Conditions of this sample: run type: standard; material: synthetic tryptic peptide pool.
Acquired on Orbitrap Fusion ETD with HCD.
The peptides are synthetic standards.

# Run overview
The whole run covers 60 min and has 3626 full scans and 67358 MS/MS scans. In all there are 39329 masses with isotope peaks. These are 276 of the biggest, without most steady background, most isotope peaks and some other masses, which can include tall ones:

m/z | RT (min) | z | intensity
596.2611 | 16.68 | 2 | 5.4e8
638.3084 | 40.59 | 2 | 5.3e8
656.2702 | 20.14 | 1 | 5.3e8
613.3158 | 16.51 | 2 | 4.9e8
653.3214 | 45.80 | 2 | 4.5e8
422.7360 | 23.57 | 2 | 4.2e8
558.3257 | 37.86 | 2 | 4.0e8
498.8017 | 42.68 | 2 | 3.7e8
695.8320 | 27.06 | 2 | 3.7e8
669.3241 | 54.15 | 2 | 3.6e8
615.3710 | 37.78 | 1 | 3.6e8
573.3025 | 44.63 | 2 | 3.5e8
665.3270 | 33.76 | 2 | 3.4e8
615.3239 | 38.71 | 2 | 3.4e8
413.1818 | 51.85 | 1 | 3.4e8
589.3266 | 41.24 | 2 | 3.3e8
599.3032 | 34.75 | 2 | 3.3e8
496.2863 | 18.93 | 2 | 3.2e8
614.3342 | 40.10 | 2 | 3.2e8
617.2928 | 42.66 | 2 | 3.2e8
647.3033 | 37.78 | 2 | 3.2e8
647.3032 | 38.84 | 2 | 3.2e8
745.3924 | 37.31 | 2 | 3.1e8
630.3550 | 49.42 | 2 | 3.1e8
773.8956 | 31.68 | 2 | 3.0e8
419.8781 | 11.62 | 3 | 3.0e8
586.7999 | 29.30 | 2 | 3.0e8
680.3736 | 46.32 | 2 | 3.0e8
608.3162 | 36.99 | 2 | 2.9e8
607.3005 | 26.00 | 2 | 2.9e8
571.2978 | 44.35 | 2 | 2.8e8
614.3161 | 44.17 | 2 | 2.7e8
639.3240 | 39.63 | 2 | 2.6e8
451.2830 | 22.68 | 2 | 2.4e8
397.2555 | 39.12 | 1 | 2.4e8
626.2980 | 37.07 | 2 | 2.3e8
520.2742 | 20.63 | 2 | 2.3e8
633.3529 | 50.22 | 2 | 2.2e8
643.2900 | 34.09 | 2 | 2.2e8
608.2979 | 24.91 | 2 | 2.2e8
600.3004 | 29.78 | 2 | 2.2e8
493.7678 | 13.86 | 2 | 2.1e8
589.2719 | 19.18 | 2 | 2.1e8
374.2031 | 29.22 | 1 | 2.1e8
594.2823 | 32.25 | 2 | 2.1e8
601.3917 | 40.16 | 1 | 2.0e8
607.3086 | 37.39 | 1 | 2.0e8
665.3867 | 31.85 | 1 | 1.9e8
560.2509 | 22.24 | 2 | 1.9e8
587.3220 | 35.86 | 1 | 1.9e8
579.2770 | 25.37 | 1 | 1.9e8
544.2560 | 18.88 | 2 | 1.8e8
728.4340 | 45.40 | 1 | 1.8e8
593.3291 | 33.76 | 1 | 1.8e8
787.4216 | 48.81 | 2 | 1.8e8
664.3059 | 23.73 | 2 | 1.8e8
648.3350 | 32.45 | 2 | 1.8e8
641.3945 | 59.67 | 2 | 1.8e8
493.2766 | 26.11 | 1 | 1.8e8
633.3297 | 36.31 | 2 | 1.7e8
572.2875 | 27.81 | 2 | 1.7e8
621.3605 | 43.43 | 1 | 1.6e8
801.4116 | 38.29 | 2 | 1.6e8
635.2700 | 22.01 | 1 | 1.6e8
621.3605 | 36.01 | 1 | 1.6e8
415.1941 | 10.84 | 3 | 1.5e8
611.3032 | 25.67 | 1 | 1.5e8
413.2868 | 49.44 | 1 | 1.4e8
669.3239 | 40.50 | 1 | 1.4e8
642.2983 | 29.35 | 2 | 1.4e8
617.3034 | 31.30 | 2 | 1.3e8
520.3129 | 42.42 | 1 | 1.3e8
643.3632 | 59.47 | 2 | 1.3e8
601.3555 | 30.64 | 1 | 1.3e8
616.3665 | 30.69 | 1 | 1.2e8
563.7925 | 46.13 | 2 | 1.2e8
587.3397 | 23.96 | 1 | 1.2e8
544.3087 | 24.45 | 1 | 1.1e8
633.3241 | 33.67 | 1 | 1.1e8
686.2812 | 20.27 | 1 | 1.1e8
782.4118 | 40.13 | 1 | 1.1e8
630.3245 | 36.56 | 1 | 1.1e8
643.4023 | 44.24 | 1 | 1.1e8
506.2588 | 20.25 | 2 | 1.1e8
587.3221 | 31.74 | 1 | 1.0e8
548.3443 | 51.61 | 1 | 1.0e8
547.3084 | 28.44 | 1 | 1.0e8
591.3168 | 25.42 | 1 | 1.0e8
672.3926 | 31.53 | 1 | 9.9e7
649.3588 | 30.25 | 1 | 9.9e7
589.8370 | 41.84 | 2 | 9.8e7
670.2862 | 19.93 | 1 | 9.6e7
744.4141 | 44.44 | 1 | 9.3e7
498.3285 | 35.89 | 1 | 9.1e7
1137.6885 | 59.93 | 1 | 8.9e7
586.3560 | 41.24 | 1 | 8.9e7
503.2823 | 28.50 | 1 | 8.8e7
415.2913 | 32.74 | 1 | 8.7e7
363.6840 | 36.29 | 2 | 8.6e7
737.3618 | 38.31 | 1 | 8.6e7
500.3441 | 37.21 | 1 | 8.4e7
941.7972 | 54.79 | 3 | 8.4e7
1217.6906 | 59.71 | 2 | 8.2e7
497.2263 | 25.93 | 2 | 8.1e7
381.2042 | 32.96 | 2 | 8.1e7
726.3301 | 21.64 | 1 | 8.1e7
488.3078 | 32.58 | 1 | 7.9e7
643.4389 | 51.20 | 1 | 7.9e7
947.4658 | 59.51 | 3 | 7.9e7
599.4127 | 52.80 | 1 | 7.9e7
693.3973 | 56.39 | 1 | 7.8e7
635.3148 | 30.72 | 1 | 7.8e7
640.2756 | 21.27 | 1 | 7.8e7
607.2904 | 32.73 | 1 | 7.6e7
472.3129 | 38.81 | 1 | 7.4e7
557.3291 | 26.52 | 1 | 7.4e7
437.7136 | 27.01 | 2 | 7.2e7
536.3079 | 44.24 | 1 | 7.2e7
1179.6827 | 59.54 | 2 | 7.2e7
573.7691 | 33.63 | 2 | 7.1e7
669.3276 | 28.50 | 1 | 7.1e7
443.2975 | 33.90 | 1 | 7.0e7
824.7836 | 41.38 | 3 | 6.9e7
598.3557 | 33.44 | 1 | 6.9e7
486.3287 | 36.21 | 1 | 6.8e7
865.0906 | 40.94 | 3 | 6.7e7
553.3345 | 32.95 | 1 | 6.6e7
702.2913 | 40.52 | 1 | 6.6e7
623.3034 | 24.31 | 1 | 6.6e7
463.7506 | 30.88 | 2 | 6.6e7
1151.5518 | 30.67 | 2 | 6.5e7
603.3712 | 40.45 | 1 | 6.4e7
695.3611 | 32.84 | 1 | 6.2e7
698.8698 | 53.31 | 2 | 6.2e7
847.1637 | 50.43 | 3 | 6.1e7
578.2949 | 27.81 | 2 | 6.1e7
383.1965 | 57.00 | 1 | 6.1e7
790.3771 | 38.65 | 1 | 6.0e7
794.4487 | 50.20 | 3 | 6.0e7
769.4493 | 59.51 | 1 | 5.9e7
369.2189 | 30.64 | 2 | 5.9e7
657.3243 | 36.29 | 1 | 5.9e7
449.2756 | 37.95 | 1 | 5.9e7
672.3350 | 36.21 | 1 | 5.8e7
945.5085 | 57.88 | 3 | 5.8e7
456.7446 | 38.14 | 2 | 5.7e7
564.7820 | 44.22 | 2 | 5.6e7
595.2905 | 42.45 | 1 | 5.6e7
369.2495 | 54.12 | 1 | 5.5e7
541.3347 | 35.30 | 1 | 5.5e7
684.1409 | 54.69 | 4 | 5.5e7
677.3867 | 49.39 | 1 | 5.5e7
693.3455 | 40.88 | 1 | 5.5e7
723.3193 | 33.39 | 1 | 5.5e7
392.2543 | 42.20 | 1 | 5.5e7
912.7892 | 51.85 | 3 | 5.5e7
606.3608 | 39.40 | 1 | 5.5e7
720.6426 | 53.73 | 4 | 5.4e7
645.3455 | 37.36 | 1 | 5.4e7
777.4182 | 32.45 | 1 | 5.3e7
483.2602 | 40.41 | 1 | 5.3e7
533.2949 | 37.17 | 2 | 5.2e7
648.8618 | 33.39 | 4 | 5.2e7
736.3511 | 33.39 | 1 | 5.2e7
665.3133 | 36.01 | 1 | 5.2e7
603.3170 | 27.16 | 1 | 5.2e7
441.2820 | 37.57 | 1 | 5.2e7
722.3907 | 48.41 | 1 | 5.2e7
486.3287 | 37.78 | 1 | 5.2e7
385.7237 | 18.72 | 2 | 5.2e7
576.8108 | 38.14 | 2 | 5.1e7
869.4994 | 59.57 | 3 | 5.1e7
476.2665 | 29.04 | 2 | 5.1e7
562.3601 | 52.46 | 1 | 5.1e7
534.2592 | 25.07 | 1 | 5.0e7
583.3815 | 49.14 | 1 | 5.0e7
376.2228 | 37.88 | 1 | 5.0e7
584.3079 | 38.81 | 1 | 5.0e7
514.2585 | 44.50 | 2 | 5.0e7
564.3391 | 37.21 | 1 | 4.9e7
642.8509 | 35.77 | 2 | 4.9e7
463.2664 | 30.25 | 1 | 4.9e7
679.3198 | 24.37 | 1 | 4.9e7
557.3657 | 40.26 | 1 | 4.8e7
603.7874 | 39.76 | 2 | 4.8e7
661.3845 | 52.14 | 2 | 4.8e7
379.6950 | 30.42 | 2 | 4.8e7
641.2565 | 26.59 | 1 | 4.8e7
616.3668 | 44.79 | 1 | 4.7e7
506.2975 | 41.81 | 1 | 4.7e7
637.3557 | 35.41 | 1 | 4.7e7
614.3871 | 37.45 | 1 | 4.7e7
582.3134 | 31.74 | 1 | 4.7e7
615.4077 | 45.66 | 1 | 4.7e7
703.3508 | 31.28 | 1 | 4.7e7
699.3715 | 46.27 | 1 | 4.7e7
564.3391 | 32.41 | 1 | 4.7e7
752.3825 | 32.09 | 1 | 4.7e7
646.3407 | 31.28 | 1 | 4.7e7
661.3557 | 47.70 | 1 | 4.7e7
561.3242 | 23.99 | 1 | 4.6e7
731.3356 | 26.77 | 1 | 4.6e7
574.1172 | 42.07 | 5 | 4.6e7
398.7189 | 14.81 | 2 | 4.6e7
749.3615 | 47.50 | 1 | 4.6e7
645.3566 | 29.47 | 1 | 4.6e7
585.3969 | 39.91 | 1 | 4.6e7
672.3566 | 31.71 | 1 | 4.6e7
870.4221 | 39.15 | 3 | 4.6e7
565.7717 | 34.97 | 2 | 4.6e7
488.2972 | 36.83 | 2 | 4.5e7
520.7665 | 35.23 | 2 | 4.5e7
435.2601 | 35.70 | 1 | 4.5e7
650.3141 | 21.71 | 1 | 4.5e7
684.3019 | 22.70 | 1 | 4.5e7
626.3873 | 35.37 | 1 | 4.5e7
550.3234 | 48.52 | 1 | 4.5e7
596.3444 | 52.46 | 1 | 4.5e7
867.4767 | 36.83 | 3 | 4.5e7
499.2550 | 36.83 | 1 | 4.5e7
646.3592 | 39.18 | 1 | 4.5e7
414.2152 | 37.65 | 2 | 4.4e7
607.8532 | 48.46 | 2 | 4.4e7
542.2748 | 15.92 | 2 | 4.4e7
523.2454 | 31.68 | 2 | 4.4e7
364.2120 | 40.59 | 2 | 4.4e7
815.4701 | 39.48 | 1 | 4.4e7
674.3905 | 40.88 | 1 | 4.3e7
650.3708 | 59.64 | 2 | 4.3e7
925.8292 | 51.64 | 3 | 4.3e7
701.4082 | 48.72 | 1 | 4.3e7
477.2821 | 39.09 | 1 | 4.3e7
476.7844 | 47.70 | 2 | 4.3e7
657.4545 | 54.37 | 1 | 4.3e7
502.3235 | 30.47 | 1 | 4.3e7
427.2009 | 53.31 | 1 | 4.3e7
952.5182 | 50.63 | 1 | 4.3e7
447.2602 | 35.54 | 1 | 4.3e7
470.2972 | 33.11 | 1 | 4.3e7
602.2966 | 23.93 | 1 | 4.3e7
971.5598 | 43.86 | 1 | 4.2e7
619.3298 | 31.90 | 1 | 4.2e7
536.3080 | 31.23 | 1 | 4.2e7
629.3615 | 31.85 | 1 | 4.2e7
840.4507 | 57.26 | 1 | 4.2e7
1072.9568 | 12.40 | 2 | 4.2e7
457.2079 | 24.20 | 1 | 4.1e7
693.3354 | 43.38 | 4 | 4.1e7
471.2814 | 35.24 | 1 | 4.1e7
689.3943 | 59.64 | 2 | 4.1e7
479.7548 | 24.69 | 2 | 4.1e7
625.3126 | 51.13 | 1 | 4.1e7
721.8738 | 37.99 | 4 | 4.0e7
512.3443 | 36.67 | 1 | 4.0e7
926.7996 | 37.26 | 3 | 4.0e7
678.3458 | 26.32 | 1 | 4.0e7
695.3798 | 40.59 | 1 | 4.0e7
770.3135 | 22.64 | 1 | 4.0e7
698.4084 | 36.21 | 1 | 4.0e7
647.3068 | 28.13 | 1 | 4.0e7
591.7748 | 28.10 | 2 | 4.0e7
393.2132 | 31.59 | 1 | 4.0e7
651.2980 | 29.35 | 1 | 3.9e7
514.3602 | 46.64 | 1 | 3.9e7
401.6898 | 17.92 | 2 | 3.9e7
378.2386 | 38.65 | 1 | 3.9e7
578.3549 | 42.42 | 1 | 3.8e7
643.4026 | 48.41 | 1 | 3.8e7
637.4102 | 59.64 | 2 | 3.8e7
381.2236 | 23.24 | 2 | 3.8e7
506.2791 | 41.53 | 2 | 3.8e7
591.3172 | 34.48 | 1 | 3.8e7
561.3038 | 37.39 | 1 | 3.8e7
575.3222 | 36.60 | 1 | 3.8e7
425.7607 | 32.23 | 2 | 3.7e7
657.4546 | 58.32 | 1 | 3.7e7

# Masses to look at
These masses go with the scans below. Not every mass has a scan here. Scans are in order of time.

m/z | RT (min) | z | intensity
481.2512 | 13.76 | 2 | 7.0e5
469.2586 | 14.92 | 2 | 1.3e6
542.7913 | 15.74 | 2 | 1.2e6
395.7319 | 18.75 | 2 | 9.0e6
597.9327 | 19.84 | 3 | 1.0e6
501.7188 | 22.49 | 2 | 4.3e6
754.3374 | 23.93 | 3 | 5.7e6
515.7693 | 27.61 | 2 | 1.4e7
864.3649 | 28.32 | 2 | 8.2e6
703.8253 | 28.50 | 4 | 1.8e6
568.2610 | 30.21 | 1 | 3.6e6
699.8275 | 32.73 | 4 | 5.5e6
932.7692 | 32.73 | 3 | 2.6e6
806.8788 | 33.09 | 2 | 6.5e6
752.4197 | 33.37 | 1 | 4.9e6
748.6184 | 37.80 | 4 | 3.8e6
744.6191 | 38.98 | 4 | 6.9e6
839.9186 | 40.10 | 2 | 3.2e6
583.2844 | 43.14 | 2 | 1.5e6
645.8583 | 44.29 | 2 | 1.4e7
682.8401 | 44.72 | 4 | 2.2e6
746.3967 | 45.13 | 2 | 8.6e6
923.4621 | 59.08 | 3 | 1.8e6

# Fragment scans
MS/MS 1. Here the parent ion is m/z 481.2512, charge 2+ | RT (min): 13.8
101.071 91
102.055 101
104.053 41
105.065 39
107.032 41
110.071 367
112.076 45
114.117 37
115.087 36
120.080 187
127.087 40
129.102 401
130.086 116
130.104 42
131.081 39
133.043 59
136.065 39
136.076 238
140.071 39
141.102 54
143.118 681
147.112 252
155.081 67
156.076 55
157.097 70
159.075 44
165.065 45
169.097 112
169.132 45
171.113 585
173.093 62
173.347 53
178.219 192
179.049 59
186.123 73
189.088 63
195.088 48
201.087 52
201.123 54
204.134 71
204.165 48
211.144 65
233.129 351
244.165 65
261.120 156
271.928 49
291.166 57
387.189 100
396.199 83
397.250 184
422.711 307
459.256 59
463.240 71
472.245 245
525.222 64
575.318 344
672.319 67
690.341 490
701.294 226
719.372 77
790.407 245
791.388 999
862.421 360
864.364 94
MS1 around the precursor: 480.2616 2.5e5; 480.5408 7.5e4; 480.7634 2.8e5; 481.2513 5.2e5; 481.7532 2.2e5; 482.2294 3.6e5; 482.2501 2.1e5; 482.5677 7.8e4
Match: VATDGGGLSGK (high)
Labelled peaks: 791.39 is y9 | 143.12 is a2 | 171.11 is b2 | 690.34 is y8 | 129.10 is y1-H2O | 862.42 is y10 | 575.32 is y7 | 422.71 is y10-H2O²⁺ | 147.11 is y1 | 472.25 is precursor-H2O²⁺ | 130.09 is y1-NH3 | 387.19 is b4 | 396.20 is y9²⁺ | 186.12 is y2-H2O | 204.13 is y2 | 155.08 is AT-H2O internal | 244.17 is a3 | 173.09 is AT internal | 291.17 is y3 | 201.12 is LS internal | 130.10 is y1-H2O M+1

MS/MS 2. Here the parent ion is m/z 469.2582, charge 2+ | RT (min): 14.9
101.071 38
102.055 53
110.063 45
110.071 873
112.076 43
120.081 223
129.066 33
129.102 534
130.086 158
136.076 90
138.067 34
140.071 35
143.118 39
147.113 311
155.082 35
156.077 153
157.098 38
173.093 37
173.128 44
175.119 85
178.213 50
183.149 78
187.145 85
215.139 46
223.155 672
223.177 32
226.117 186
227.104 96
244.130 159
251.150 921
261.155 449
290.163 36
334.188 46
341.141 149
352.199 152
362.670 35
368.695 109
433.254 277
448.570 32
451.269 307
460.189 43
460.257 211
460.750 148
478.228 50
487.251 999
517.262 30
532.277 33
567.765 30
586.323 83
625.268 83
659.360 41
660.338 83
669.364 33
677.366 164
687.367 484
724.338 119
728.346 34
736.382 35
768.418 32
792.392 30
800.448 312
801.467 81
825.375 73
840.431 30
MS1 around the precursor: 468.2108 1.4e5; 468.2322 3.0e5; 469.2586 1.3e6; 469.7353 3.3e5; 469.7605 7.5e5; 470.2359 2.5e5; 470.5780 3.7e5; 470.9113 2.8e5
Match: HLTVPENK (high)
Labelled peaks: 487.25 is y4 | 251.15 is b2 | 110.07 is immonium H | 223.16 is a2 | 129.10 is y1-H2O | 687.37 is y6 | 261.16 is y2 | 800.45 is y7 | 147.11 is y1 | 451.27 is b4 | 433.25 is b4-H2O | 460.26 is precursor-H2O²⁺ | 677.37 is b6 | 244.13 is y4²⁺ | 130.09 is y1-NH3 | 352.20 is b3 | 341.14 is PEN internal | 460.75 is precursor-NH3²⁺ | 227.10 is PE internal | 187.15 is LT-CO internal | 586.32 is y5 | 102.06 is immonium E | 215.14 is LT internal | 334.19 is b3-H2O | 659.36 is b6-H2O | 669.36 is y6-H2O

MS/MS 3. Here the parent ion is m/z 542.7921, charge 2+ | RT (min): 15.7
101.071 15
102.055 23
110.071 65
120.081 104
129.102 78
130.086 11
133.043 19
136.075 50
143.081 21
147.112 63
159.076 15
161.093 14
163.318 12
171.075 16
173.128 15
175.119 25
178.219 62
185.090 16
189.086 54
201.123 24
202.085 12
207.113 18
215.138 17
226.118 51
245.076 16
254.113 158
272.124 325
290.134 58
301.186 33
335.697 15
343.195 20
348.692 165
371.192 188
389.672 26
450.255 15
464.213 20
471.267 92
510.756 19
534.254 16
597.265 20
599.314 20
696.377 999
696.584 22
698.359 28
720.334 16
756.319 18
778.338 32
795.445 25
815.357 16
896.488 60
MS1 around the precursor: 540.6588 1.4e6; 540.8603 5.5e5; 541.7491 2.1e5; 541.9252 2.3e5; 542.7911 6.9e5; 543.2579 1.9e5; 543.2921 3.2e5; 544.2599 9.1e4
Match: STTVPQPQAR (high)
Labelled peaks: 696.38 is y6 | 272.12 is b3-H2O | 371.19 is b4-H2O | 348.69 is y6²⁺ | 471.27 is y4 | 896.49 is y8 | 290.13 is b3 | 189.09 is b2 | 226.12 is PQ internal | 795.45 is y7 | 175.12 is y1 | 201.12 is TV internal | 171.08 is b2-H2O | 173.13 is TV-CO internal | 101.07 is immonium Q | 161.09 is a2

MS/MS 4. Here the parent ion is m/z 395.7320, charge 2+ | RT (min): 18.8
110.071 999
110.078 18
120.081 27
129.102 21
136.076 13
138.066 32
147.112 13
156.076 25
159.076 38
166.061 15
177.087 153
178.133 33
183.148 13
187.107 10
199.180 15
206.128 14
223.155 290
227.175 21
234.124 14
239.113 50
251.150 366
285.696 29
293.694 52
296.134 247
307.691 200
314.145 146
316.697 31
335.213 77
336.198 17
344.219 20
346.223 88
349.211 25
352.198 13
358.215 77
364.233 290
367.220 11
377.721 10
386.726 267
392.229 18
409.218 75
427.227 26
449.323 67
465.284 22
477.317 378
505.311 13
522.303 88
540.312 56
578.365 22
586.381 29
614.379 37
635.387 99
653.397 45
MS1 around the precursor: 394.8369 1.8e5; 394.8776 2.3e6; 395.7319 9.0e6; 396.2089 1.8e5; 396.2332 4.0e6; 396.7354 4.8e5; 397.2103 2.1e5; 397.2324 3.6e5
Match: HLIIHTG (medium); alternatively HLLIHTG (very low); alternatively HILIHTG (very low); alternatively HIIIHTG (very low)
Labelled peaks under the best match: 110.07 is immonium H | 477.32 is b4 | 251.15 is b2 | 223.16 is a2 | 364.23 is b3 | 386.73 is precursor-H2O²⁺ | 296.13 is y3-H2O | 307.69 is b5²⁺ | 177.09 is y2 | 314.15 is y3 | 635.39 is y6-H2O | 346.22 is b3-H2O | 522.30 is y5-H2O | 358.22 is b6²⁺ | 409.22 is y4-H2O | 449.32 is a4 | 540.31 is y5 | 239.11 is HT internal | 653.40 is y6 | 159.08 is y2-H2O | 614.38 is b5 | 586.38 is a5 | 427.23 is y4 | 349.21 is b6-H2O²⁺ | 465.28 is IIHT internal | 227.18 is LI internal | 199.18 is LI-CO internal | 352.20 is IHT internal

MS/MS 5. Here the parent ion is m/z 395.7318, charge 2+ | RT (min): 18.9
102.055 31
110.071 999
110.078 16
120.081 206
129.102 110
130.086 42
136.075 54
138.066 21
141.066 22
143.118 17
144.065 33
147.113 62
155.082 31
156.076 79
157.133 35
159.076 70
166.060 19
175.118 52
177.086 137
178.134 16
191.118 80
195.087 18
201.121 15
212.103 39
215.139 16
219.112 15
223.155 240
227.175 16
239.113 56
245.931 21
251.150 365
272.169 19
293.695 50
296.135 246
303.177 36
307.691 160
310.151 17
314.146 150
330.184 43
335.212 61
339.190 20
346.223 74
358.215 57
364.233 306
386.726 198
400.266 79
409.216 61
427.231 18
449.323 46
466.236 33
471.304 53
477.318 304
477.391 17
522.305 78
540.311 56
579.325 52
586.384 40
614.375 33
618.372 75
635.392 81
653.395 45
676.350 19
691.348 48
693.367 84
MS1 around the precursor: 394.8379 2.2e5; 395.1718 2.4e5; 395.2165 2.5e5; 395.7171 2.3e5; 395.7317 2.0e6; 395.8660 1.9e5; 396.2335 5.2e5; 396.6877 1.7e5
Match: HLIIHTG (medium); alternatively HLLIHTG (very low); alternatively HILIHTG (very low); alternatively HIIIHTG (very low)
Labelled peaks under the best match: 110.07 is immonium H | 251.15 is b2 | 364.23 is b3 | 477.32 is b4 | 296.14 is y3-H2O | 223.16 is a2 | 386.73 is precursor-H2O²⁺ | 307.69 is b5²⁺ | 314.15 is y3 | 177.09 is y2 | 635.39 is y6-H2O | 522.31 is y5-H2O | 346.22 is b3-H2O | 159.08 is y2-H2O | 409.22 is y4-H2O | 358.22 is b6²⁺ | 239.11 is HT internal | 540.31 is y5 | 449.32 is a4 | 653.40 is y6 | 586.38 is a5 | 614.38 is b5 | 427.23 is y4 | 227.18 is LI internal

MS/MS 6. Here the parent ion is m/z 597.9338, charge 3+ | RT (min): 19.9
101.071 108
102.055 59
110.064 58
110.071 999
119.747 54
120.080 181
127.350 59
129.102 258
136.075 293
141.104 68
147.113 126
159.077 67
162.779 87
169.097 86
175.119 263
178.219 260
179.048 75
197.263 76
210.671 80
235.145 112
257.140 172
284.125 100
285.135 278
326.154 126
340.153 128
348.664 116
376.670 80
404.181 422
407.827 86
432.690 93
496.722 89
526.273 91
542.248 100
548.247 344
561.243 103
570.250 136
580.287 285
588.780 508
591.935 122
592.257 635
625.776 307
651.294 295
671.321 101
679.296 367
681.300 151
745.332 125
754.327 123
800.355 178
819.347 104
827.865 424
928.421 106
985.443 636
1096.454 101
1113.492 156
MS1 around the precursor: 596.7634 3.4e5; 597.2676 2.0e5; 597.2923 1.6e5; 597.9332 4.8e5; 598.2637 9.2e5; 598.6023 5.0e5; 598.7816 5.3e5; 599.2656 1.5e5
Match: HFEQHQGQEEGYFR (high)
Labelled peaks: 110.07 is immonium H | 985.44 is y8 | 592.26 is precursor-NH3³⁺ | 827.87 is y13²⁺ | 404.18 is b6²⁺ | 679.30 is b5 | 548.25 is y9-H2O²⁺ | 625.78 is b10²⁺ | 651.29 is a5 | 136.08 is immonium Y | 285.14 is b2 | 175.12 is y1 | 120.08 is immonium F | 800.36 is y6 | 257.14 is a2 | 1113.49 is y9 | 681.30 is y11-NH3²⁺ | 340.15 is b5²⁺ | 745.33 is y12-H2O²⁺ | 754.33 is y12²⁺ | 591.94 is precursor-H2O³⁺ | 101.07 is immonium Q | 928.42 is y7 | 819.35 is y13-NH3²⁺ | 561.24 is b9²⁺ | 671.32 is y5 | 1096.45 is y9-NH3 | 542.25 is b4 | 432.69 is b7²⁺ | 496.72 is b8²⁺ | 102.06 is immonium E

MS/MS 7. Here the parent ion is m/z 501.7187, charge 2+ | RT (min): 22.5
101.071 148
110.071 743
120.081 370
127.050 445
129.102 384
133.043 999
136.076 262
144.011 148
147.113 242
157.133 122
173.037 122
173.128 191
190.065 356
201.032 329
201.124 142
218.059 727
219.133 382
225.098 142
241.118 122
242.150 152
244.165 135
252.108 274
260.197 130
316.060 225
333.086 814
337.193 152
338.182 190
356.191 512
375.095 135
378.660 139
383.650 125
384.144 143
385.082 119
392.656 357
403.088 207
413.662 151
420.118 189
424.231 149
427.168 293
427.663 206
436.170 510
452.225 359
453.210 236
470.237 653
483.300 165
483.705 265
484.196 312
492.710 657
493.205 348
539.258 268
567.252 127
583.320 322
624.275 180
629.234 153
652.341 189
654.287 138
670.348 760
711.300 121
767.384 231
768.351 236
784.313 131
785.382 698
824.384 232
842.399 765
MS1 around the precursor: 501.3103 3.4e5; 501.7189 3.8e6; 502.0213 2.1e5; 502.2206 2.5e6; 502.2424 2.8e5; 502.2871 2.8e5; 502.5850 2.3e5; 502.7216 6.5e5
Match: C[Carbamidomethyl]GDSLNHSL (high)
Labelled peaks: 133.04 is a1 | 333.09 is b3 | 842.40 is y8 | 670.35 is y6 | 110.07 is immonium H | 218.06 is b2 | 785.38 is y7 | 492.71 is precursor-H2O²⁺ | 470.24 is y4 | 356.19 is y3 | 436.17 is b8²⁺ | 219.13 is y2 | 452.23 is y4-H2O | 392.66 is b7²⁺ | 190.07 is a2 | 493.21 is precursor-NH3²⁺ | 583.32 is y5 | 427.17 is b8-H2O²⁺ | 252.11 is NH internal | 768.35 is y7-NH3 | 453.21 is y4-NH3 | 824.38 is y8-H2O | 427.66 is b8-NH3²⁺ | 338.18 is y3-H2O | 652.34 is y6-H2O | 420.12 is b4 | 629.23 is b6-H2O | 384.14 is b7-NH3²⁺ | 225.10 is HS internal | 201.12 is y2-H2O | 383.65 is b7-H2O²⁺

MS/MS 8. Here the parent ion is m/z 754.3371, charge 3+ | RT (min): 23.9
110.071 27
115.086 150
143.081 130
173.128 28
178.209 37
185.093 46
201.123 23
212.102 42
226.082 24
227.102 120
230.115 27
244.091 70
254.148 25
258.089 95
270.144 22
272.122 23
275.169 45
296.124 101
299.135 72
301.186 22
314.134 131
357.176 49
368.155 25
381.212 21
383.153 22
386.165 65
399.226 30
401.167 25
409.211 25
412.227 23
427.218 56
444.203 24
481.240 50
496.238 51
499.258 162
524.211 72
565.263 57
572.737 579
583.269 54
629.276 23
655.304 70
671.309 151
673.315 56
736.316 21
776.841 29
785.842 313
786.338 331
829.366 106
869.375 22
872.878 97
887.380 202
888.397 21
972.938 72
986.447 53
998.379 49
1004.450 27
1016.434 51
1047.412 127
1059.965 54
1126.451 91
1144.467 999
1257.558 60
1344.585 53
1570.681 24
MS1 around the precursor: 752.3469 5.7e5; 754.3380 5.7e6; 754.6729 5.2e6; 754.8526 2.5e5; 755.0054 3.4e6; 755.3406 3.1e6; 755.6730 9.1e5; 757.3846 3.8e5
Match: unassigned

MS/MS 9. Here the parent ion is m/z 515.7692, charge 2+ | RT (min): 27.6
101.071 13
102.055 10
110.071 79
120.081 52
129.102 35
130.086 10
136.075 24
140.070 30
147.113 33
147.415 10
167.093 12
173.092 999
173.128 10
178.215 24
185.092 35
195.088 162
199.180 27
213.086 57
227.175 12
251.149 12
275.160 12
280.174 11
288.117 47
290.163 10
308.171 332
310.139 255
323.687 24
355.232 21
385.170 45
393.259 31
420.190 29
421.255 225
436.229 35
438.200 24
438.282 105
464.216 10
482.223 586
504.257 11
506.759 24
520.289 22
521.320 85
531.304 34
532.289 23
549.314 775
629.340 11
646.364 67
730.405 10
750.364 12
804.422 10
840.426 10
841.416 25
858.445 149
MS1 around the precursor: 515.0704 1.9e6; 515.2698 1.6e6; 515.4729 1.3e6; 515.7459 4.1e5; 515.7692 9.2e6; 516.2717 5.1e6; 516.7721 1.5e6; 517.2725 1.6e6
Match: GHLLQPPDPG (high)
Labelled peaks: 173.09 is y2 | 549.31 is b5 | 482.22 is y5 | 308.17 is b3 | 310.14 is PPD internal | 421.26 is b4 | 195.09 is b2 | 858.45 is b8 | 521.32 is a5 | 110.07 is immonium H | 646.36 is b6 | 213.09 is PD internal | 288.12 is y3 | 385.17 is y4 | 185.09 is PD-CO internal | 531.30 is b5-H2O | 393.26 is a4 | 199.18 is LL-CO internal | 841.42 is b8-NH3 | 506.76 is precursor-H2O²⁺ | 438.20 is QPPD internal | 323.69 is b6²⁺ | 532.29 is b5-NH3 | 355.23 is LLQ internal | 101.07 is immonium Q | 167.09 is a2 | 227.18 is LL internal | 251.15 is HL internal | 275.16 is b5²⁺ | 629.34 is b6-NH3 | 280.17 is a3 | 840.43 is b8-H2O | 464.22 is y5-H2O | 290.16 is b3-H2O

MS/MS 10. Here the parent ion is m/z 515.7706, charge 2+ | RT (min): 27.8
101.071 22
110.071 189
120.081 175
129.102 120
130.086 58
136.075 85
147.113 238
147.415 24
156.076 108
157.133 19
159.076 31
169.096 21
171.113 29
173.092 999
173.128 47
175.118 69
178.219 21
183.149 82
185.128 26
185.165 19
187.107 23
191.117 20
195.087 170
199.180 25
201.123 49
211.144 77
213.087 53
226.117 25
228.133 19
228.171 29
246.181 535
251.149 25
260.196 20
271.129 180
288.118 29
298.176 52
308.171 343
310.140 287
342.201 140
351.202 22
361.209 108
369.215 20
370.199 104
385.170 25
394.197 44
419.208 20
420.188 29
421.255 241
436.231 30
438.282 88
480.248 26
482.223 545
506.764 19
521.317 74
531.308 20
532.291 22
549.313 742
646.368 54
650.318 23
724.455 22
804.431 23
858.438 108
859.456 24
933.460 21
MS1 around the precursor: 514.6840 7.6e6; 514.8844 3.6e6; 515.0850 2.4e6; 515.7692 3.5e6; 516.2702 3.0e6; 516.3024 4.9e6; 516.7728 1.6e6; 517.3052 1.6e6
The same precursor as scan 9 and at about the same time. Recurring here: scan 9's b4, b5, b6, b8, y2, y3, y4 and y5.
Match: GHLLQPPDPG (high)
Labelled peaks: 173.09 is y2 | 549.31 is b5 | 482.22 is y5 | 308.17 is b3 | 310.14 is PPD internal | 421.26 is b4 | 110.07 is immonium H | 195.09 is b2 | 858.44 is b8 | 521.32 is a5 | 646.37 is b6 | 213.09 is PD internal | 288.12 is y3 | 385.17 is y4 | 226.12 is QP internal | 251.15 is HL internal | 101.07 is immonium Q | 532.29 is b5-NH3 | 531.31 is b5-H2O | 506.76 is precursor-H2O²⁺

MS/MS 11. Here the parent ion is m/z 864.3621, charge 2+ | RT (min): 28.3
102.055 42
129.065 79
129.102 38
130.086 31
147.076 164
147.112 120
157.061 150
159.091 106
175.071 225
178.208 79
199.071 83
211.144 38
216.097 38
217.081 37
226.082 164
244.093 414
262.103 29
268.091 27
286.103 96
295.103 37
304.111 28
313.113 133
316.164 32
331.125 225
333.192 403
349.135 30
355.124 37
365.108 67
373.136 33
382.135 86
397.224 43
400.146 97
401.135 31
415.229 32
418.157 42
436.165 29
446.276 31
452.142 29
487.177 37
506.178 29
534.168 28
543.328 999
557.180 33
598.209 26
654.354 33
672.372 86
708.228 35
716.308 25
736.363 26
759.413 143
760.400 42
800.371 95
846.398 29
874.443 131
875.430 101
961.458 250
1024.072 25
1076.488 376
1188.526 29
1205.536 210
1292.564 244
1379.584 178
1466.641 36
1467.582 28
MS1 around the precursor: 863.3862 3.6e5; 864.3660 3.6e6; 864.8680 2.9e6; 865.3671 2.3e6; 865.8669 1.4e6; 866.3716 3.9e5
Match: SSSSSSEDSDSEPLWK (high)
Labelled peaks: 543.33 is y4 | 244.09 is b3-H2O | 333.19 is y2 | 1076.49 is y9 | 961.46 is y8 | 1292.56 is y11 | 175.07 is b2 | 331.13 is b4-H2O | 1205.54 is y10 | 1379.58 is y12 | 147.08 is a2 | 157.06 is b2-H2O | 759.41 is y6 | 874.44 is y7 | 147.11 is y1 | 159.09 is immonium W | 286.10 is SSE-H2O internal | 672.37 is y5 | 199.07 is SE-H2O internal | 397.22 is PLW internal | 418.16 is b5-H2O | 102.06 is immonium E | 211.14 is PL internal | 129.10 is y1-H2O | 217.08 is SE internal | 1466.64 is y13 | 654.35 is y5-H2O | 316.16 is y2-NH3 | 130.09 is y1-NH3 | 446.28 is y3 | 349.14 is b4 | 436.17 is b5 | 262.10 is b3 | 304.11 is SSE internal

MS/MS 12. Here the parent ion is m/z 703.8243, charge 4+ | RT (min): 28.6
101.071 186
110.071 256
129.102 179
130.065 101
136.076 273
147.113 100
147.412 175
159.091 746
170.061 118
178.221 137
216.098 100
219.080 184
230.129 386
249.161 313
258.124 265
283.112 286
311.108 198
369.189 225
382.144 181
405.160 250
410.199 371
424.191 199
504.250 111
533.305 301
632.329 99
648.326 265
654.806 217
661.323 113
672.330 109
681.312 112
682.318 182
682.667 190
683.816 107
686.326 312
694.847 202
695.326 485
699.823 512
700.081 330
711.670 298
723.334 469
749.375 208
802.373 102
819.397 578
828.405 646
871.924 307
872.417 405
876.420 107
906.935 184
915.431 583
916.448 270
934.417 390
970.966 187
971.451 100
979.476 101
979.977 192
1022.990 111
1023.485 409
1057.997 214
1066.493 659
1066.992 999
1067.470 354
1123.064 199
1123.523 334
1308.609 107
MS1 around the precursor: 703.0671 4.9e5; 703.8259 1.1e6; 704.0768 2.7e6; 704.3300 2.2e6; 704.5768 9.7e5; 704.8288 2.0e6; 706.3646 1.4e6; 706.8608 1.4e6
Match: WAM[Oxidation]YLSSQSSPIHSSTVDGNDTERK (high)
Labelled peaks: 1066.99 is y20²⁺ M+1 | 159.09 is immonium W | 1066.49 is y20²⁺ | 828.41 is y15²⁺ | 915.43 is y17²⁺ | 819.40 is y7 | 723.33 is y13²⁺ | 872.42 is y16²⁺ M+1 | 934.42 is y8 | 230.13 is a2 | 410.20 is y7²⁺ | 871.92 is y16²⁺ | 533.31 is y4 | 283.11 is M[Oxidation]Y-CO internal | 136.08 is immonium Y | 258.12 is b2 | 648.33 is y5 | 110.07 is immonium H | 405.16 is b3 | 654.81 is y12²⁺ | 1058.00 is y20-NH3²⁺ | 424.19 is M[Oxidation]YL internal | 1123.06 is y21²⁺ | 311.11 is M[Oxidation]Y internal | 979.98 is y18²⁺ M+1 | 970.97 is y18-NH3²⁺ | 101.07 is immonium Q | 219.08 is AM[Oxidation] internal | 906.94 is y17-NH3²⁺ | 682.32 is y19³⁺ | 382.14 is AM[Oxidation]Y internal | 129.10 is y1-H2O | 681.31 is b5 | 1022.99 is y19²⁺ | 1308.61 is y12 | 802.37 is y7-NH3 | 979.48 is y18²⁺ | 216.10 is SQ internal | 147.11 is y1

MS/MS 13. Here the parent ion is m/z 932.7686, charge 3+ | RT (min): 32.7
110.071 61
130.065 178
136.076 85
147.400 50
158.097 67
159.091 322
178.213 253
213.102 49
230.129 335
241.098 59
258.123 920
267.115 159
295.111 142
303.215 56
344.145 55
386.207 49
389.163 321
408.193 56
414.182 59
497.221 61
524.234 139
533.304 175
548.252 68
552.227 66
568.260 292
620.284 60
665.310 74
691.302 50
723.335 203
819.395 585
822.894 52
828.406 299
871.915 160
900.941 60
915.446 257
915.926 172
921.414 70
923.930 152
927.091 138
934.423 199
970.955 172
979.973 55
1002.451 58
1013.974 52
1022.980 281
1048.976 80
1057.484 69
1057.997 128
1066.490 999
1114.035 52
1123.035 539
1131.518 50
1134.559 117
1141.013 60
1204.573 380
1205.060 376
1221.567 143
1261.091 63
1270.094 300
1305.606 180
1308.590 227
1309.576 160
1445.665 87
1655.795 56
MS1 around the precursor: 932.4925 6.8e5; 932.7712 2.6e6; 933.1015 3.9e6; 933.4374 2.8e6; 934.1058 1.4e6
Relative to scan 12, this peptide measures about 15.98 Da lighter. The peaks in common include scan 12's y8, y12, y13²⁺, y15²⁺, y16²⁺, y17²⁺, y19²⁺ and y20²⁺.
Match: WAMYLSSQSSPIHSSTVDGNDTERK (high)
Labelled peaks: 1066.49 is y20²⁺ | 258.12 is b2 | 819.40 is y7 | 1123.04 is y21²⁺ | 1204.57 is y22²⁺ | 1205.06 is y22²⁺ M+1 | 230.13 is a2 | 159.09 is immonium W | 389.16 is b3 | 1270.09 is y23²⁺ | 828.41 is y15²⁺ | 1022.98 is y19²⁺ | 915.45 is y17²⁺ | 1308.59 is y12 | 723.34 is y13²⁺ | 934.42 is y8 | 1305.61 is y24²⁺ | 533.30 is y4 | 970.96 is y18-NH3²⁺ | 1309.58 is y12 M+1 | 871.92 is y16²⁺ | 267.12 is MY-CO internal | 1221.57 is y11 | 295.11 is MY internal | 524.23 is a4 | 927.09 is precursor-NH3³⁺ | 1058.00 is y20-NH3²⁺ | 1445.67 is y13 | 136.08 is immonium Y | 665.31 is b5 | 1057.48 is y20-H2O²⁺ | 552.23 is b4 | 1261.09 is y23-H2O²⁺ | 110.07 is immonium H | 303.22 is y2 | 408.19 is MYL internal | 1655.80 is y15 | 1114.04 is y21-H2O²⁺ | 1013.97 is y19-H2O²⁺

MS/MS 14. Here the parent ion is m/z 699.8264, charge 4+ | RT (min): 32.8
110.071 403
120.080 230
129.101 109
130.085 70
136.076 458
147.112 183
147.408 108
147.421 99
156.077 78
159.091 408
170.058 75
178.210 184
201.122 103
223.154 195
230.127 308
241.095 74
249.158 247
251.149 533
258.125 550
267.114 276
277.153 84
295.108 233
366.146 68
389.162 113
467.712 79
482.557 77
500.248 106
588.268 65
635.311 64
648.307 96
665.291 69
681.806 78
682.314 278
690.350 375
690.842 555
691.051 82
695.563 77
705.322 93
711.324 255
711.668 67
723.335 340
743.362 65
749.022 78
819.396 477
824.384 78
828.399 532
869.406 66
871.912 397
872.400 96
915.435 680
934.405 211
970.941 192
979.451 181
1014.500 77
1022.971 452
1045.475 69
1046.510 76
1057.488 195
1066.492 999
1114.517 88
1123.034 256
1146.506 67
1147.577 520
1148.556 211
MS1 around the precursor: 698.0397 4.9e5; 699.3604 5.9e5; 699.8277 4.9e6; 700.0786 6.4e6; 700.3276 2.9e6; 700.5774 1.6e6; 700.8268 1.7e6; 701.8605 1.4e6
Same neutral mass as scan 13, in a different charge state and at about the same time. The peaks in common include that scan's y8, y13²⁺, y15²⁺, y16²⁺, y17²⁺, y19²⁺, y20²⁺ and y21²⁺.
Match: WAMYLSSQSSPIHSSTVDGNDTERK (high)
Labelled peaks: 1066.49 is y20²⁺ | 915.44 is y17²⁺ | 258.13 is b2 | 251.15 is IH internal | 828.40 is y15²⁺ | 819.40 is y7 | 136.08 is immonium Y | 1022.97 is y19²⁺ | 159.09 is immonium W | 110.07 is immonium H | 871.91 is y16²⁺ | 723.34 is y13²⁺ | 230.13 is a2 | 682.31 is y19³⁺ | 267.11 is MY-CO internal | 1123.03 is y21²⁺ | 711.32 is y20³⁺ | 249.16 is YL-CO internal | 295.11 is MY internal | 934.41 is y8 | 223.15 is IH-CO internal | 1057.49 is y20-H2O²⁺ | 970.94 is y18-NH3²⁺ | 147.11 is y1 | 979.45 is y18²⁺ | 389.16 is b3 | 129.10 is y1-H2O | 201.12 is LS internal | 872.40 is y16²⁺ M+1 | 1114.52 is y21-NH3²⁺ | 277.15 is YL internal | 467.71 is y8²⁺ | 749.02 is y21³⁺ | 482.56 is y13³⁺ | 695.56 is precursor-NH3⁴⁺ | 130.09 is y1-NH3 | 665.29 is b5 | 366.15 is AMY internal | 711.67 is y20³⁺ M+1

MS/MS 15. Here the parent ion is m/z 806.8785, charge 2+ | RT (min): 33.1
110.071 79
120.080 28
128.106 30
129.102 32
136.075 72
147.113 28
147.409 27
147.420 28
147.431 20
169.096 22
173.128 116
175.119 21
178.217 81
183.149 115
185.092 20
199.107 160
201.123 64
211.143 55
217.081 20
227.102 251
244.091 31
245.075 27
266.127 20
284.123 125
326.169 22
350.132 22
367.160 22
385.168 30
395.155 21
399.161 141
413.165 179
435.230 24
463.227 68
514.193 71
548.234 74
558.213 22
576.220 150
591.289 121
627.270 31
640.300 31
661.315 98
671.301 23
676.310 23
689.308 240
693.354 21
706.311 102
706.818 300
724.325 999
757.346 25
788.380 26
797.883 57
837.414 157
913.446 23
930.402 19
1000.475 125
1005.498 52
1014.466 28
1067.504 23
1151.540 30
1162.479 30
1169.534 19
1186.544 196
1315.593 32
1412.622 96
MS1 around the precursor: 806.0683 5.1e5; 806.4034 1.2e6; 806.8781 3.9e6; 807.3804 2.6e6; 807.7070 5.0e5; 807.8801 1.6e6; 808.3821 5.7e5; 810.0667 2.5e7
Match: VTPEGEYIPLDHQD (high)
Labelled peaks: 724.33 is y6 | 706.82 is y12²⁺ | 227.10 is PE internal | 689.31 is PEGEYI internal | 1186.54 is y10 | 413.17 is PEGE internal | 199.11 is TP internal | 837.41 is y7 | 576.22 is PEGEY internal | 399.16 is y3 | 1000.48 is y8 | 284.12 is PEG internal | 591.29 is PLDHQ internal | 173.13 is a2 | 183.15 is IP-CO internal | 706.31 is y6-H2O | 1412.62 is y12 | 110.07 is immonium H | 136.08 is immonium Y | 514.19 is y4 | 463.23 is PLDH internal | 201.12 is b2 | 797.88 is precursor-H2O²⁺ | 211.14 is IP internal | 1315.59 is y11 | 627.27 is y5 | 244.09 is y2-H2O | 385.17 is TPEG internal | 245.08 is y2-NH3 | 757.35 is y13²⁺ | 326.17 is PLD internal | 350.13 is GEY internal | 266.13 is HQ internal | 1169.53 is y10-NH3

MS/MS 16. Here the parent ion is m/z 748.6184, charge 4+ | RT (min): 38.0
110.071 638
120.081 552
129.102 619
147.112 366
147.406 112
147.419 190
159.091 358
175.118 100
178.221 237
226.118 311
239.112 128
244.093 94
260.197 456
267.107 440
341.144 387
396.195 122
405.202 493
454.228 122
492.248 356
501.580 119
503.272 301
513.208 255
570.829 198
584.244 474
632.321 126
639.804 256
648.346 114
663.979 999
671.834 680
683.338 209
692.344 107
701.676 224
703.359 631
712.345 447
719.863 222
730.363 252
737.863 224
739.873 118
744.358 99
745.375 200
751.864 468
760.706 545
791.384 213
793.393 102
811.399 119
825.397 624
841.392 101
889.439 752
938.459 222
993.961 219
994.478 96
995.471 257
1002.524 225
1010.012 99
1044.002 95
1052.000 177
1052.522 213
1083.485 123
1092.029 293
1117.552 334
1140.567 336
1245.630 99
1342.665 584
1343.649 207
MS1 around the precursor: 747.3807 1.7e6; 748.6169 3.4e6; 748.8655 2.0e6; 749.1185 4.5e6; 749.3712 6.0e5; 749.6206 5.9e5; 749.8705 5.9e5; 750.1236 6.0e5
Match: HEM[Oxidation]VAKPPVIC[Carbamidomethyl]SHFPQDLWAEQDIK (high)
Labelled peaks: 663.98 is b17³⁺ | 889.44 is y7 | 671.83 is y11²⁺ | 110.07 is immonium H | 703.36 is y6 | 825.40 is b14²⁺ | 129.10 is y1-H2O | 1342.67 is y11 | 120.08 is immonium F | 760.71 is y19³⁺ | 405.20 is b7²⁺ | 584.24 is b5 | 751.86 is b13²⁺ | 260.20 is y2 | 712.35 is b6 | 267.11 is b2 | 341.14 is PQD internal | 147.11 is y1 | 159.09 is immonium W | 1140.57 is y19²⁺ | 1117.55 is y9 | 226.12 is PQ internal | 503.27 is y4 | 1092.03 is y18²⁺ | 995.47 is b17²⁺ | 513.21 is b4 | 1002.52 is y8 | 701.68 is b18³⁺ | 993.96 is y16²⁺ | 791.38 is b7-H2O | 683.34 is b12²⁺ | 1343.65 is y11 M+1 | 745.38 is y12²⁺ | 1052.00 is b18²⁺ | 239.11 is a2 | 632.32 is y5 | 454.23 is PQDL internal | 396.20 is b7-H2O²⁺ | 501.58 is b13³⁺ | 648.35 is b6-CH4SO | 744.36 is precursor-NH3⁴⁺ | 1245.63 is y10 | 994.48 is y16²⁺ M+1 | 244.09 is QD internal

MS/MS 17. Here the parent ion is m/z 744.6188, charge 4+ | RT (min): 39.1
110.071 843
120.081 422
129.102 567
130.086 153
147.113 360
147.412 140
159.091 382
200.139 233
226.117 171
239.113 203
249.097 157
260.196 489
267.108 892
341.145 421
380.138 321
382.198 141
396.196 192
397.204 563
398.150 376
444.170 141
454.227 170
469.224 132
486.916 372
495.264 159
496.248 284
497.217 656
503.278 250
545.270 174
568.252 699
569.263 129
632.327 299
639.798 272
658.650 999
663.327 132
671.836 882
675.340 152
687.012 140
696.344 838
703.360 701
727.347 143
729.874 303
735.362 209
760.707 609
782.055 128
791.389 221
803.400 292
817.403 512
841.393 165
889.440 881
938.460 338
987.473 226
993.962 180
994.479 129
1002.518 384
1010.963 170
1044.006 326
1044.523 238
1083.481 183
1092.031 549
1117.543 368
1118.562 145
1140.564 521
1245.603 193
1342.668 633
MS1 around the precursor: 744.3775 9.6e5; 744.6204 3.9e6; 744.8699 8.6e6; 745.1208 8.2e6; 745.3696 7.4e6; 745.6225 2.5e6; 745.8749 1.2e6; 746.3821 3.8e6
Compared with scan 16, this peptide measures about 16.00 Da lighter. The peaks in common include that scan's y9, y10, y11, y11²⁺, y16²⁺, y18²⁺, y19²⁺ and y19³⁺. Moved by the same mass, divided by the ion's charge: scan 16's b4 to 497.22, b5 to 568.25, b6 to 696.34, b7²⁺ to 397.20, b12²⁺ to 675.34.
Match: HEMVAKPPVIC[Carbamidomethyl]SHFPQDLWAEQDIK (high)
Labelled peaks: 658.65 is b17³⁺ | 267.11 is b2 | 671.84 is y11²⁺ | 889.44 is y7 | 110.07 is immonium H | 696.34 is b6 | 703.36 is y6 | 568.25 is b5 | 497.22 is b4 | 1342.67 is y11 | 760.71 is y19³⁺ | 129.10 is y1-H2O | 397.20 is b7²⁺ | 1092.03 is y18²⁺ | 1140.56 is y19²⁺ | 817.40 is b14²⁺ | 260.20 is y2 | 120.08 is immonium F | 341.15 is PQD internal | 1002.52 is y8 | 159.09 is immonium W | 398.15 is b3 | 1117.54 is y9 | 147.11 is y1 | 1044.01 is b18²⁺ | 380.14 is b3-H2O | 632.33 is y5 | 803.40 is y20³⁺ | 496.25 is b13³⁺ | 503.28 is y4 | 1044.52 is b18²⁺ M+1 | 200.14 is AK internal | 987.47 is b17²⁺ | 735.36 is b13-NH3²⁺ | 239.11 is a2 | 1245.60 is y10 | 993.96 is y16²⁺ | 545.27 is b14³⁺ | 226.12 is PQ internal | 454.23 is PQDL internal | 495.26 is b9²⁺ | 249.10 is b2-H2O | 130.09 is y1-NH3 | 675.34 is b12²⁺ | 1118.56 is y9 M+1 | 444.17 is AEQD internal | 469.22 is a4 | 663.33 is y11-NH3²⁺ | 994.48 is y16²⁺ M+1 | 569.26 is b5 M+1 | 782.06 is b20³⁺

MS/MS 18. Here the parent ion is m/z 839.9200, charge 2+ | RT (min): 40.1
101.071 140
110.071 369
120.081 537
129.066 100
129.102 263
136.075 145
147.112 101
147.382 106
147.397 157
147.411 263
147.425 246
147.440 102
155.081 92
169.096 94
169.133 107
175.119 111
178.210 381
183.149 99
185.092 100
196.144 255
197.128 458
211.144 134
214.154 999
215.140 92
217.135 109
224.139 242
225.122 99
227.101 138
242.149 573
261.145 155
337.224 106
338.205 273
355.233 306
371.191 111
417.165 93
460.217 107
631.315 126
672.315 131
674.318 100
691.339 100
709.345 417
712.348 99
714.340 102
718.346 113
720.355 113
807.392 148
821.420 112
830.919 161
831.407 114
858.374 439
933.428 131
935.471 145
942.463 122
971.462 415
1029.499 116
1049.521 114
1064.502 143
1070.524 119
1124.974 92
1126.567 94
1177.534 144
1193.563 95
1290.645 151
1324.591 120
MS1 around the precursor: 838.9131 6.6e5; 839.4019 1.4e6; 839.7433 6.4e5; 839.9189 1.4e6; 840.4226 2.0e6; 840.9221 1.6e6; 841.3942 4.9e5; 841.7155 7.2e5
Match: QILMEEKSPSFQLE (high)
Labelled peaks: 214.15 is a2 | 242.15 is b2 | 120.08 is immonium F | 355.23 is b3 | 338.21 is b3-NH3 | 224.14 is b2-H2O | 830.92 is precursor-H2O²⁺ | 261.15 is y2 | 1290.65 is b11 | 807.39 is y7 | 935.47 is y8 | 1064.50 is y9 | 101.07 is a1 | 942.46 is b8-NH3 | 1324.59 is y11 | 831.41 is precursor-NH3²⁺ | 720.36 is y6 | 371.19 is y3-H2O | 460.22 is PSFQ internal | 337.22 is b3-H2O | 185.09 is SP internal | 225.12 is b2-NH3 | 1193.56 is y10 | 1126.57 is b10-NH3

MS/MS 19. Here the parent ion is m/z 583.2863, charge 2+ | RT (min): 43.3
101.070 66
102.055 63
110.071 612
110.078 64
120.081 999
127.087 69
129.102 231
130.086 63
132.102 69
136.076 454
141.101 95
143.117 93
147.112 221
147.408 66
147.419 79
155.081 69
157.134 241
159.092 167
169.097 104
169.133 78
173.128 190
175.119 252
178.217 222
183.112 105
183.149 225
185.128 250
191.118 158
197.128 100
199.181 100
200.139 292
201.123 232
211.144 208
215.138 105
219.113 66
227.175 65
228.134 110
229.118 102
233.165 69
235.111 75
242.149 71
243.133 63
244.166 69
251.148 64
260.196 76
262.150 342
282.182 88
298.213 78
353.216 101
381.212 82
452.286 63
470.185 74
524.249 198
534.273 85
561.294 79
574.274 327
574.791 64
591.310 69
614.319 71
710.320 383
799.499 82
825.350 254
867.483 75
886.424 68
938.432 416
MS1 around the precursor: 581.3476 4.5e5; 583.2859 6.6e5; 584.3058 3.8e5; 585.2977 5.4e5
Match: QVLDWFDSR (high)
Labelled peaks: 120.08 is immonium F | 938.43 is y7 | 710.32 is y5 | 262.15 is y2 | 574.27 is precursor-H2O²⁺ | 200.14 is a2 | 825.35 is y6 | 175.12 is y1 | 524.25 is y4 | 159.09 is immonium W | 228.13 is b2 | 101.07 is a1

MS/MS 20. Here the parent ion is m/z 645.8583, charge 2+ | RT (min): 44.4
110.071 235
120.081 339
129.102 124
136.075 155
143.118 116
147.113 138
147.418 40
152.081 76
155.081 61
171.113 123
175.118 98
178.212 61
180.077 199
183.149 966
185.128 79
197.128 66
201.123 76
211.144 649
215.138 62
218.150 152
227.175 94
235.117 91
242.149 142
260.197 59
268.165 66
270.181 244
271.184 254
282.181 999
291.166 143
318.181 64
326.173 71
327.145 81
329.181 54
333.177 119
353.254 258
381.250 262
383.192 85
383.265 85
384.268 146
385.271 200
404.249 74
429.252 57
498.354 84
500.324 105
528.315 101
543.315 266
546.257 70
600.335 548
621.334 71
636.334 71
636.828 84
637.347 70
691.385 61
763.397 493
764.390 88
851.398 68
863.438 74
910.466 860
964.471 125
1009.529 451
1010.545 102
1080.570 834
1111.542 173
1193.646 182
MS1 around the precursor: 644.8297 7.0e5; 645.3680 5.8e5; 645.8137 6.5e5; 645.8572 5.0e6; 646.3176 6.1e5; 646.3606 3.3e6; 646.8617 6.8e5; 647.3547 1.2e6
Match: PLAVFYGPLDAK (high)
Labelled peaks: 282.18 is b3 | 183.15 is a2 | 910.47 is y8 | 1080.57 is y10 | 211.14 is b2 | 600.34 is y6 | 763.40 is y7 | 1009.53 is y9 | 120.08 is immonium F | 543.32 is y5 | 381.25 is b4 | 353.25 is a4 | 1193.65 is y11 | 136.08 is immonium Y | 218.15 is y2 | 147.11 is y1 | 129.10 is y1-H2O | 171.11 is AV internal | 333.18 is y3 | 143.12 is AV-CO internal | 500.32 is a5 | 1010.55 is y9 M+1 | 528.32 is b5 | 764.39 is y7 M+1 | 383.19 is GPLD internal | 185.13 is LA internal | 201.12 is y2-NH3 | 326.17 is PLD internal | 637.35 is precursor-NH3²⁺ | 268.17 is GPL internal | 318.18 is AVF internal | 155.08 is GP internal | 691.39 is b6

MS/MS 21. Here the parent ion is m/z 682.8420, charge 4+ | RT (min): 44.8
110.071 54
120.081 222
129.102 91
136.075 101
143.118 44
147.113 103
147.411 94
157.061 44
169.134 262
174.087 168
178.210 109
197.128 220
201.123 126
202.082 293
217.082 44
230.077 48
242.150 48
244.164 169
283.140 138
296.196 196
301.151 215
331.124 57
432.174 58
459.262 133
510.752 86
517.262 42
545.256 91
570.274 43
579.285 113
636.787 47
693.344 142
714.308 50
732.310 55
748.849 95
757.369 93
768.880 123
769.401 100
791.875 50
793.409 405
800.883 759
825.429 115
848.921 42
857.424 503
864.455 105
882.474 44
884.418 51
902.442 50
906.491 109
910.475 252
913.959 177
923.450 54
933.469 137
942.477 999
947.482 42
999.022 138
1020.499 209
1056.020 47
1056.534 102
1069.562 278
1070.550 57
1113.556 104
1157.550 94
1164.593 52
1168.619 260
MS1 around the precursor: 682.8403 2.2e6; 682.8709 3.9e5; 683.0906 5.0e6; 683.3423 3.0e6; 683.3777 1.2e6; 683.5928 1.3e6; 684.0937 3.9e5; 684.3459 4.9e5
Match: NSVTTDNIGLLSQLDHPHFFM[Oxidation]TPK (high)
Labelled peaks: 942.48 is y16²⁺ | 800.88 is y13²⁺ | 857.42 is y14²⁺ | 202.08 is b2 | 910.48 is y16-CH4SO²⁺ | 120.08 is immonium F | 301.15 is b3 | 1020.50 is y8 | 913.96 is y15²⁺ | 244.16 is y2 | 174.09 is a2 | 693.34 is y11²⁺ | 283.14 is b3-H2O | 999.02 is y17²⁺ | 933.47 is y16-H2O²⁺ | 201.12 is VT internal | 768.88 is y13-CH4SO²⁺ | 825.43 is y14-CH4SO²⁺ | 579.29 is y9²⁺ | 1113.56 is y19²⁺ | 147.11 is y1 | 1056.53 is y18²⁺ M+1 | 748.85 is y12-NH3²⁺ | 1157.55 is y9 | 757.37 is y12²⁺ | 129.10 is y1-H2O | 510.75 is y8²⁺ | 432.17 is TTDN internal | 331.12 is TDN internal | 732.31 is b7 | 110.07 is immonium H | 923.45 is y7 | 884.42 is b9-H2O | 902.44 is b9 | 791.88 is y13-H2O²⁺ | 714.31 is b7-H2O | 242.15 is QL internal | 230.08 is DN internal | 1056.02 is y18²⁺ | 636.79 is y10²⁺ | 217.08 is TD internal | 570.27 is y9-H2O²⁺ | 848.92 is y14-NH3²⁺

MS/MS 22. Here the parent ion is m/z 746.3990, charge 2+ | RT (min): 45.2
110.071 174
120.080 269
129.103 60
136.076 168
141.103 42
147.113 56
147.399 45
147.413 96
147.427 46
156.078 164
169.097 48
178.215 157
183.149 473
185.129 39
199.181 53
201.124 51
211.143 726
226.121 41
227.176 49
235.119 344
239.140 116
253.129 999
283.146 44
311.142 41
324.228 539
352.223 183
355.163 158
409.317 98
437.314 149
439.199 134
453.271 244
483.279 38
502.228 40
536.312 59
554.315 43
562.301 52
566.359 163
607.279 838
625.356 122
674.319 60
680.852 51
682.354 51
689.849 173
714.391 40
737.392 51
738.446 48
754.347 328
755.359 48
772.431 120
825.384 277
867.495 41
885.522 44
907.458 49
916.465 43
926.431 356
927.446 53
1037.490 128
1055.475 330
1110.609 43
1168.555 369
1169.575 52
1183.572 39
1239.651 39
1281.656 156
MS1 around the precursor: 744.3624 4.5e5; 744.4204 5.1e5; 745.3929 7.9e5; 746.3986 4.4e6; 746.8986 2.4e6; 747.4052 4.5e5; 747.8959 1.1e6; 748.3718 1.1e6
Match: LPILETAFPAGEPH (high)
Labelled peaks: 253.13 is y2 | 607.28 is y6 | 211.14 is b2 | 324.23 is b3 | 183.15 is a2 | 1168.56 is y11 | 926.43 is y9 | 235.12 is y2-H2O | 1055.48 is y10 | 754.35 is y7 | 825.38 is y8 | 120.08 is immonium F | 453.27 is PILE internal | 110.07 is immonium H | 689.85 is y13²⁺ | 156.08 is y1 | 566.36 is b5 | 355.16 is PAGE internal | 1281.66 is y12 | 437.31 is b4 | 439.20 is y4 | 1037.49 is y10-H2O | 625.36 is PILETA internal | 409.32 is a4 | 199.18 is IL-CO internal | 927.45 is y9 M+1 | 1169.58 is y11 M+1 | 680.85 is y13-H2O²⁺ | 737.39 is precursor-H2O²⁺ | 227.18 is IL internal | 755.36 is y7 M+1 | 169.10 is PA internal | 738.45 is b7 | 885.52 is b8 | 554.32 is PILET internal | 1110.61 is b11 | 141.10 is PA-CO internal | 226.12 is PAG internal | 867.50 is b8-H2O | 1239.65 is b12

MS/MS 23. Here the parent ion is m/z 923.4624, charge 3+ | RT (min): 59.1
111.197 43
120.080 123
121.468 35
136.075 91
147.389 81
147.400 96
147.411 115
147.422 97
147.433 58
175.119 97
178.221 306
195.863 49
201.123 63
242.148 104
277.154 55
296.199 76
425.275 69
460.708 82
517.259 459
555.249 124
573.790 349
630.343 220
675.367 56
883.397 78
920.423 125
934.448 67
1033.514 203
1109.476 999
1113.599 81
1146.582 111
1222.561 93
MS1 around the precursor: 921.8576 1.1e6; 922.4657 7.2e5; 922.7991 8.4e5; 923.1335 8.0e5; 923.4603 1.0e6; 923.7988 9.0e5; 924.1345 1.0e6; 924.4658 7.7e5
Match: HSEPQAGVNLLLSSLIPEWQSC[Carbamidomethyl]FR (fairly high)
Labelled peaks: 1109.48 is y8 | 517.26 is b10²⁺ | 573.79 is b11²⁺ | 630.34 is b12²⁺ | 1033.51 is b10 | 920.42 is b9 | 555.25 is y8²⁺ | 120.08 is immonium F | 1146.58 is b11 | 175.12 is y1 | 1222.56 is y9 | 460.71 is b9²⁺ | 883.40 is y6 | 201.12 is LS internal

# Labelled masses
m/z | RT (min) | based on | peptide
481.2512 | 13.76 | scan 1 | VATDGGGLSGK
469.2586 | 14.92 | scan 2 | HLTVPENK
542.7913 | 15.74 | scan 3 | STTVPQPQAR
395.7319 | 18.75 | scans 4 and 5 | HLIIHTG (I or L uncertain)
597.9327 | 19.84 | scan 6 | HFEQHQGQEEGYFR
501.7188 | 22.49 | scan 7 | C[Carbamidomethyl]GDSLNHSL
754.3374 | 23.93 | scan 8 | unassigned
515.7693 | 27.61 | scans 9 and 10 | GHLLQPPDPG
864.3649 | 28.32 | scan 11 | SSSSSSEDSDSEPLWK
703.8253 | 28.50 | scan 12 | WAM[Oxidation]YLSSQSSPIHSSTVDGNDTERK
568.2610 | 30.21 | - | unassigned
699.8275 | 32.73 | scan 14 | WAMYLSSQSSPIHSSTVDGNDTERK
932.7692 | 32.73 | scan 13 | WAMYLSSQSSPIHSSTVDGNDTERK
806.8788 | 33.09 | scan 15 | VTPEGEYIPLDHQD
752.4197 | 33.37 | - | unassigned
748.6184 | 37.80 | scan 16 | HEM[Oxidation]VAKPPVIC[Carbamidomethyl]SHFPQDLWAEQDIK
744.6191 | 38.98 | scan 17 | HEMVAKPPVIC[Carbamidomethyl]SHFPQDLWAEQDIK
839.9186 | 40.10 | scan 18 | QILMEEKSPSFQLE
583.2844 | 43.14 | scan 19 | QVLDWFDSR
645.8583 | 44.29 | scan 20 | PLAVFYGPLDAK
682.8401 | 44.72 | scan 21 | NSVTTDNIGLLSQLDHPHFFM[Oxidation]TPK
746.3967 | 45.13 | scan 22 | LPILETAFPAGEPH
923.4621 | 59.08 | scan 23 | HSEPQAGVNLLLSSLIPEWQSC[Carbamidomethyl]FR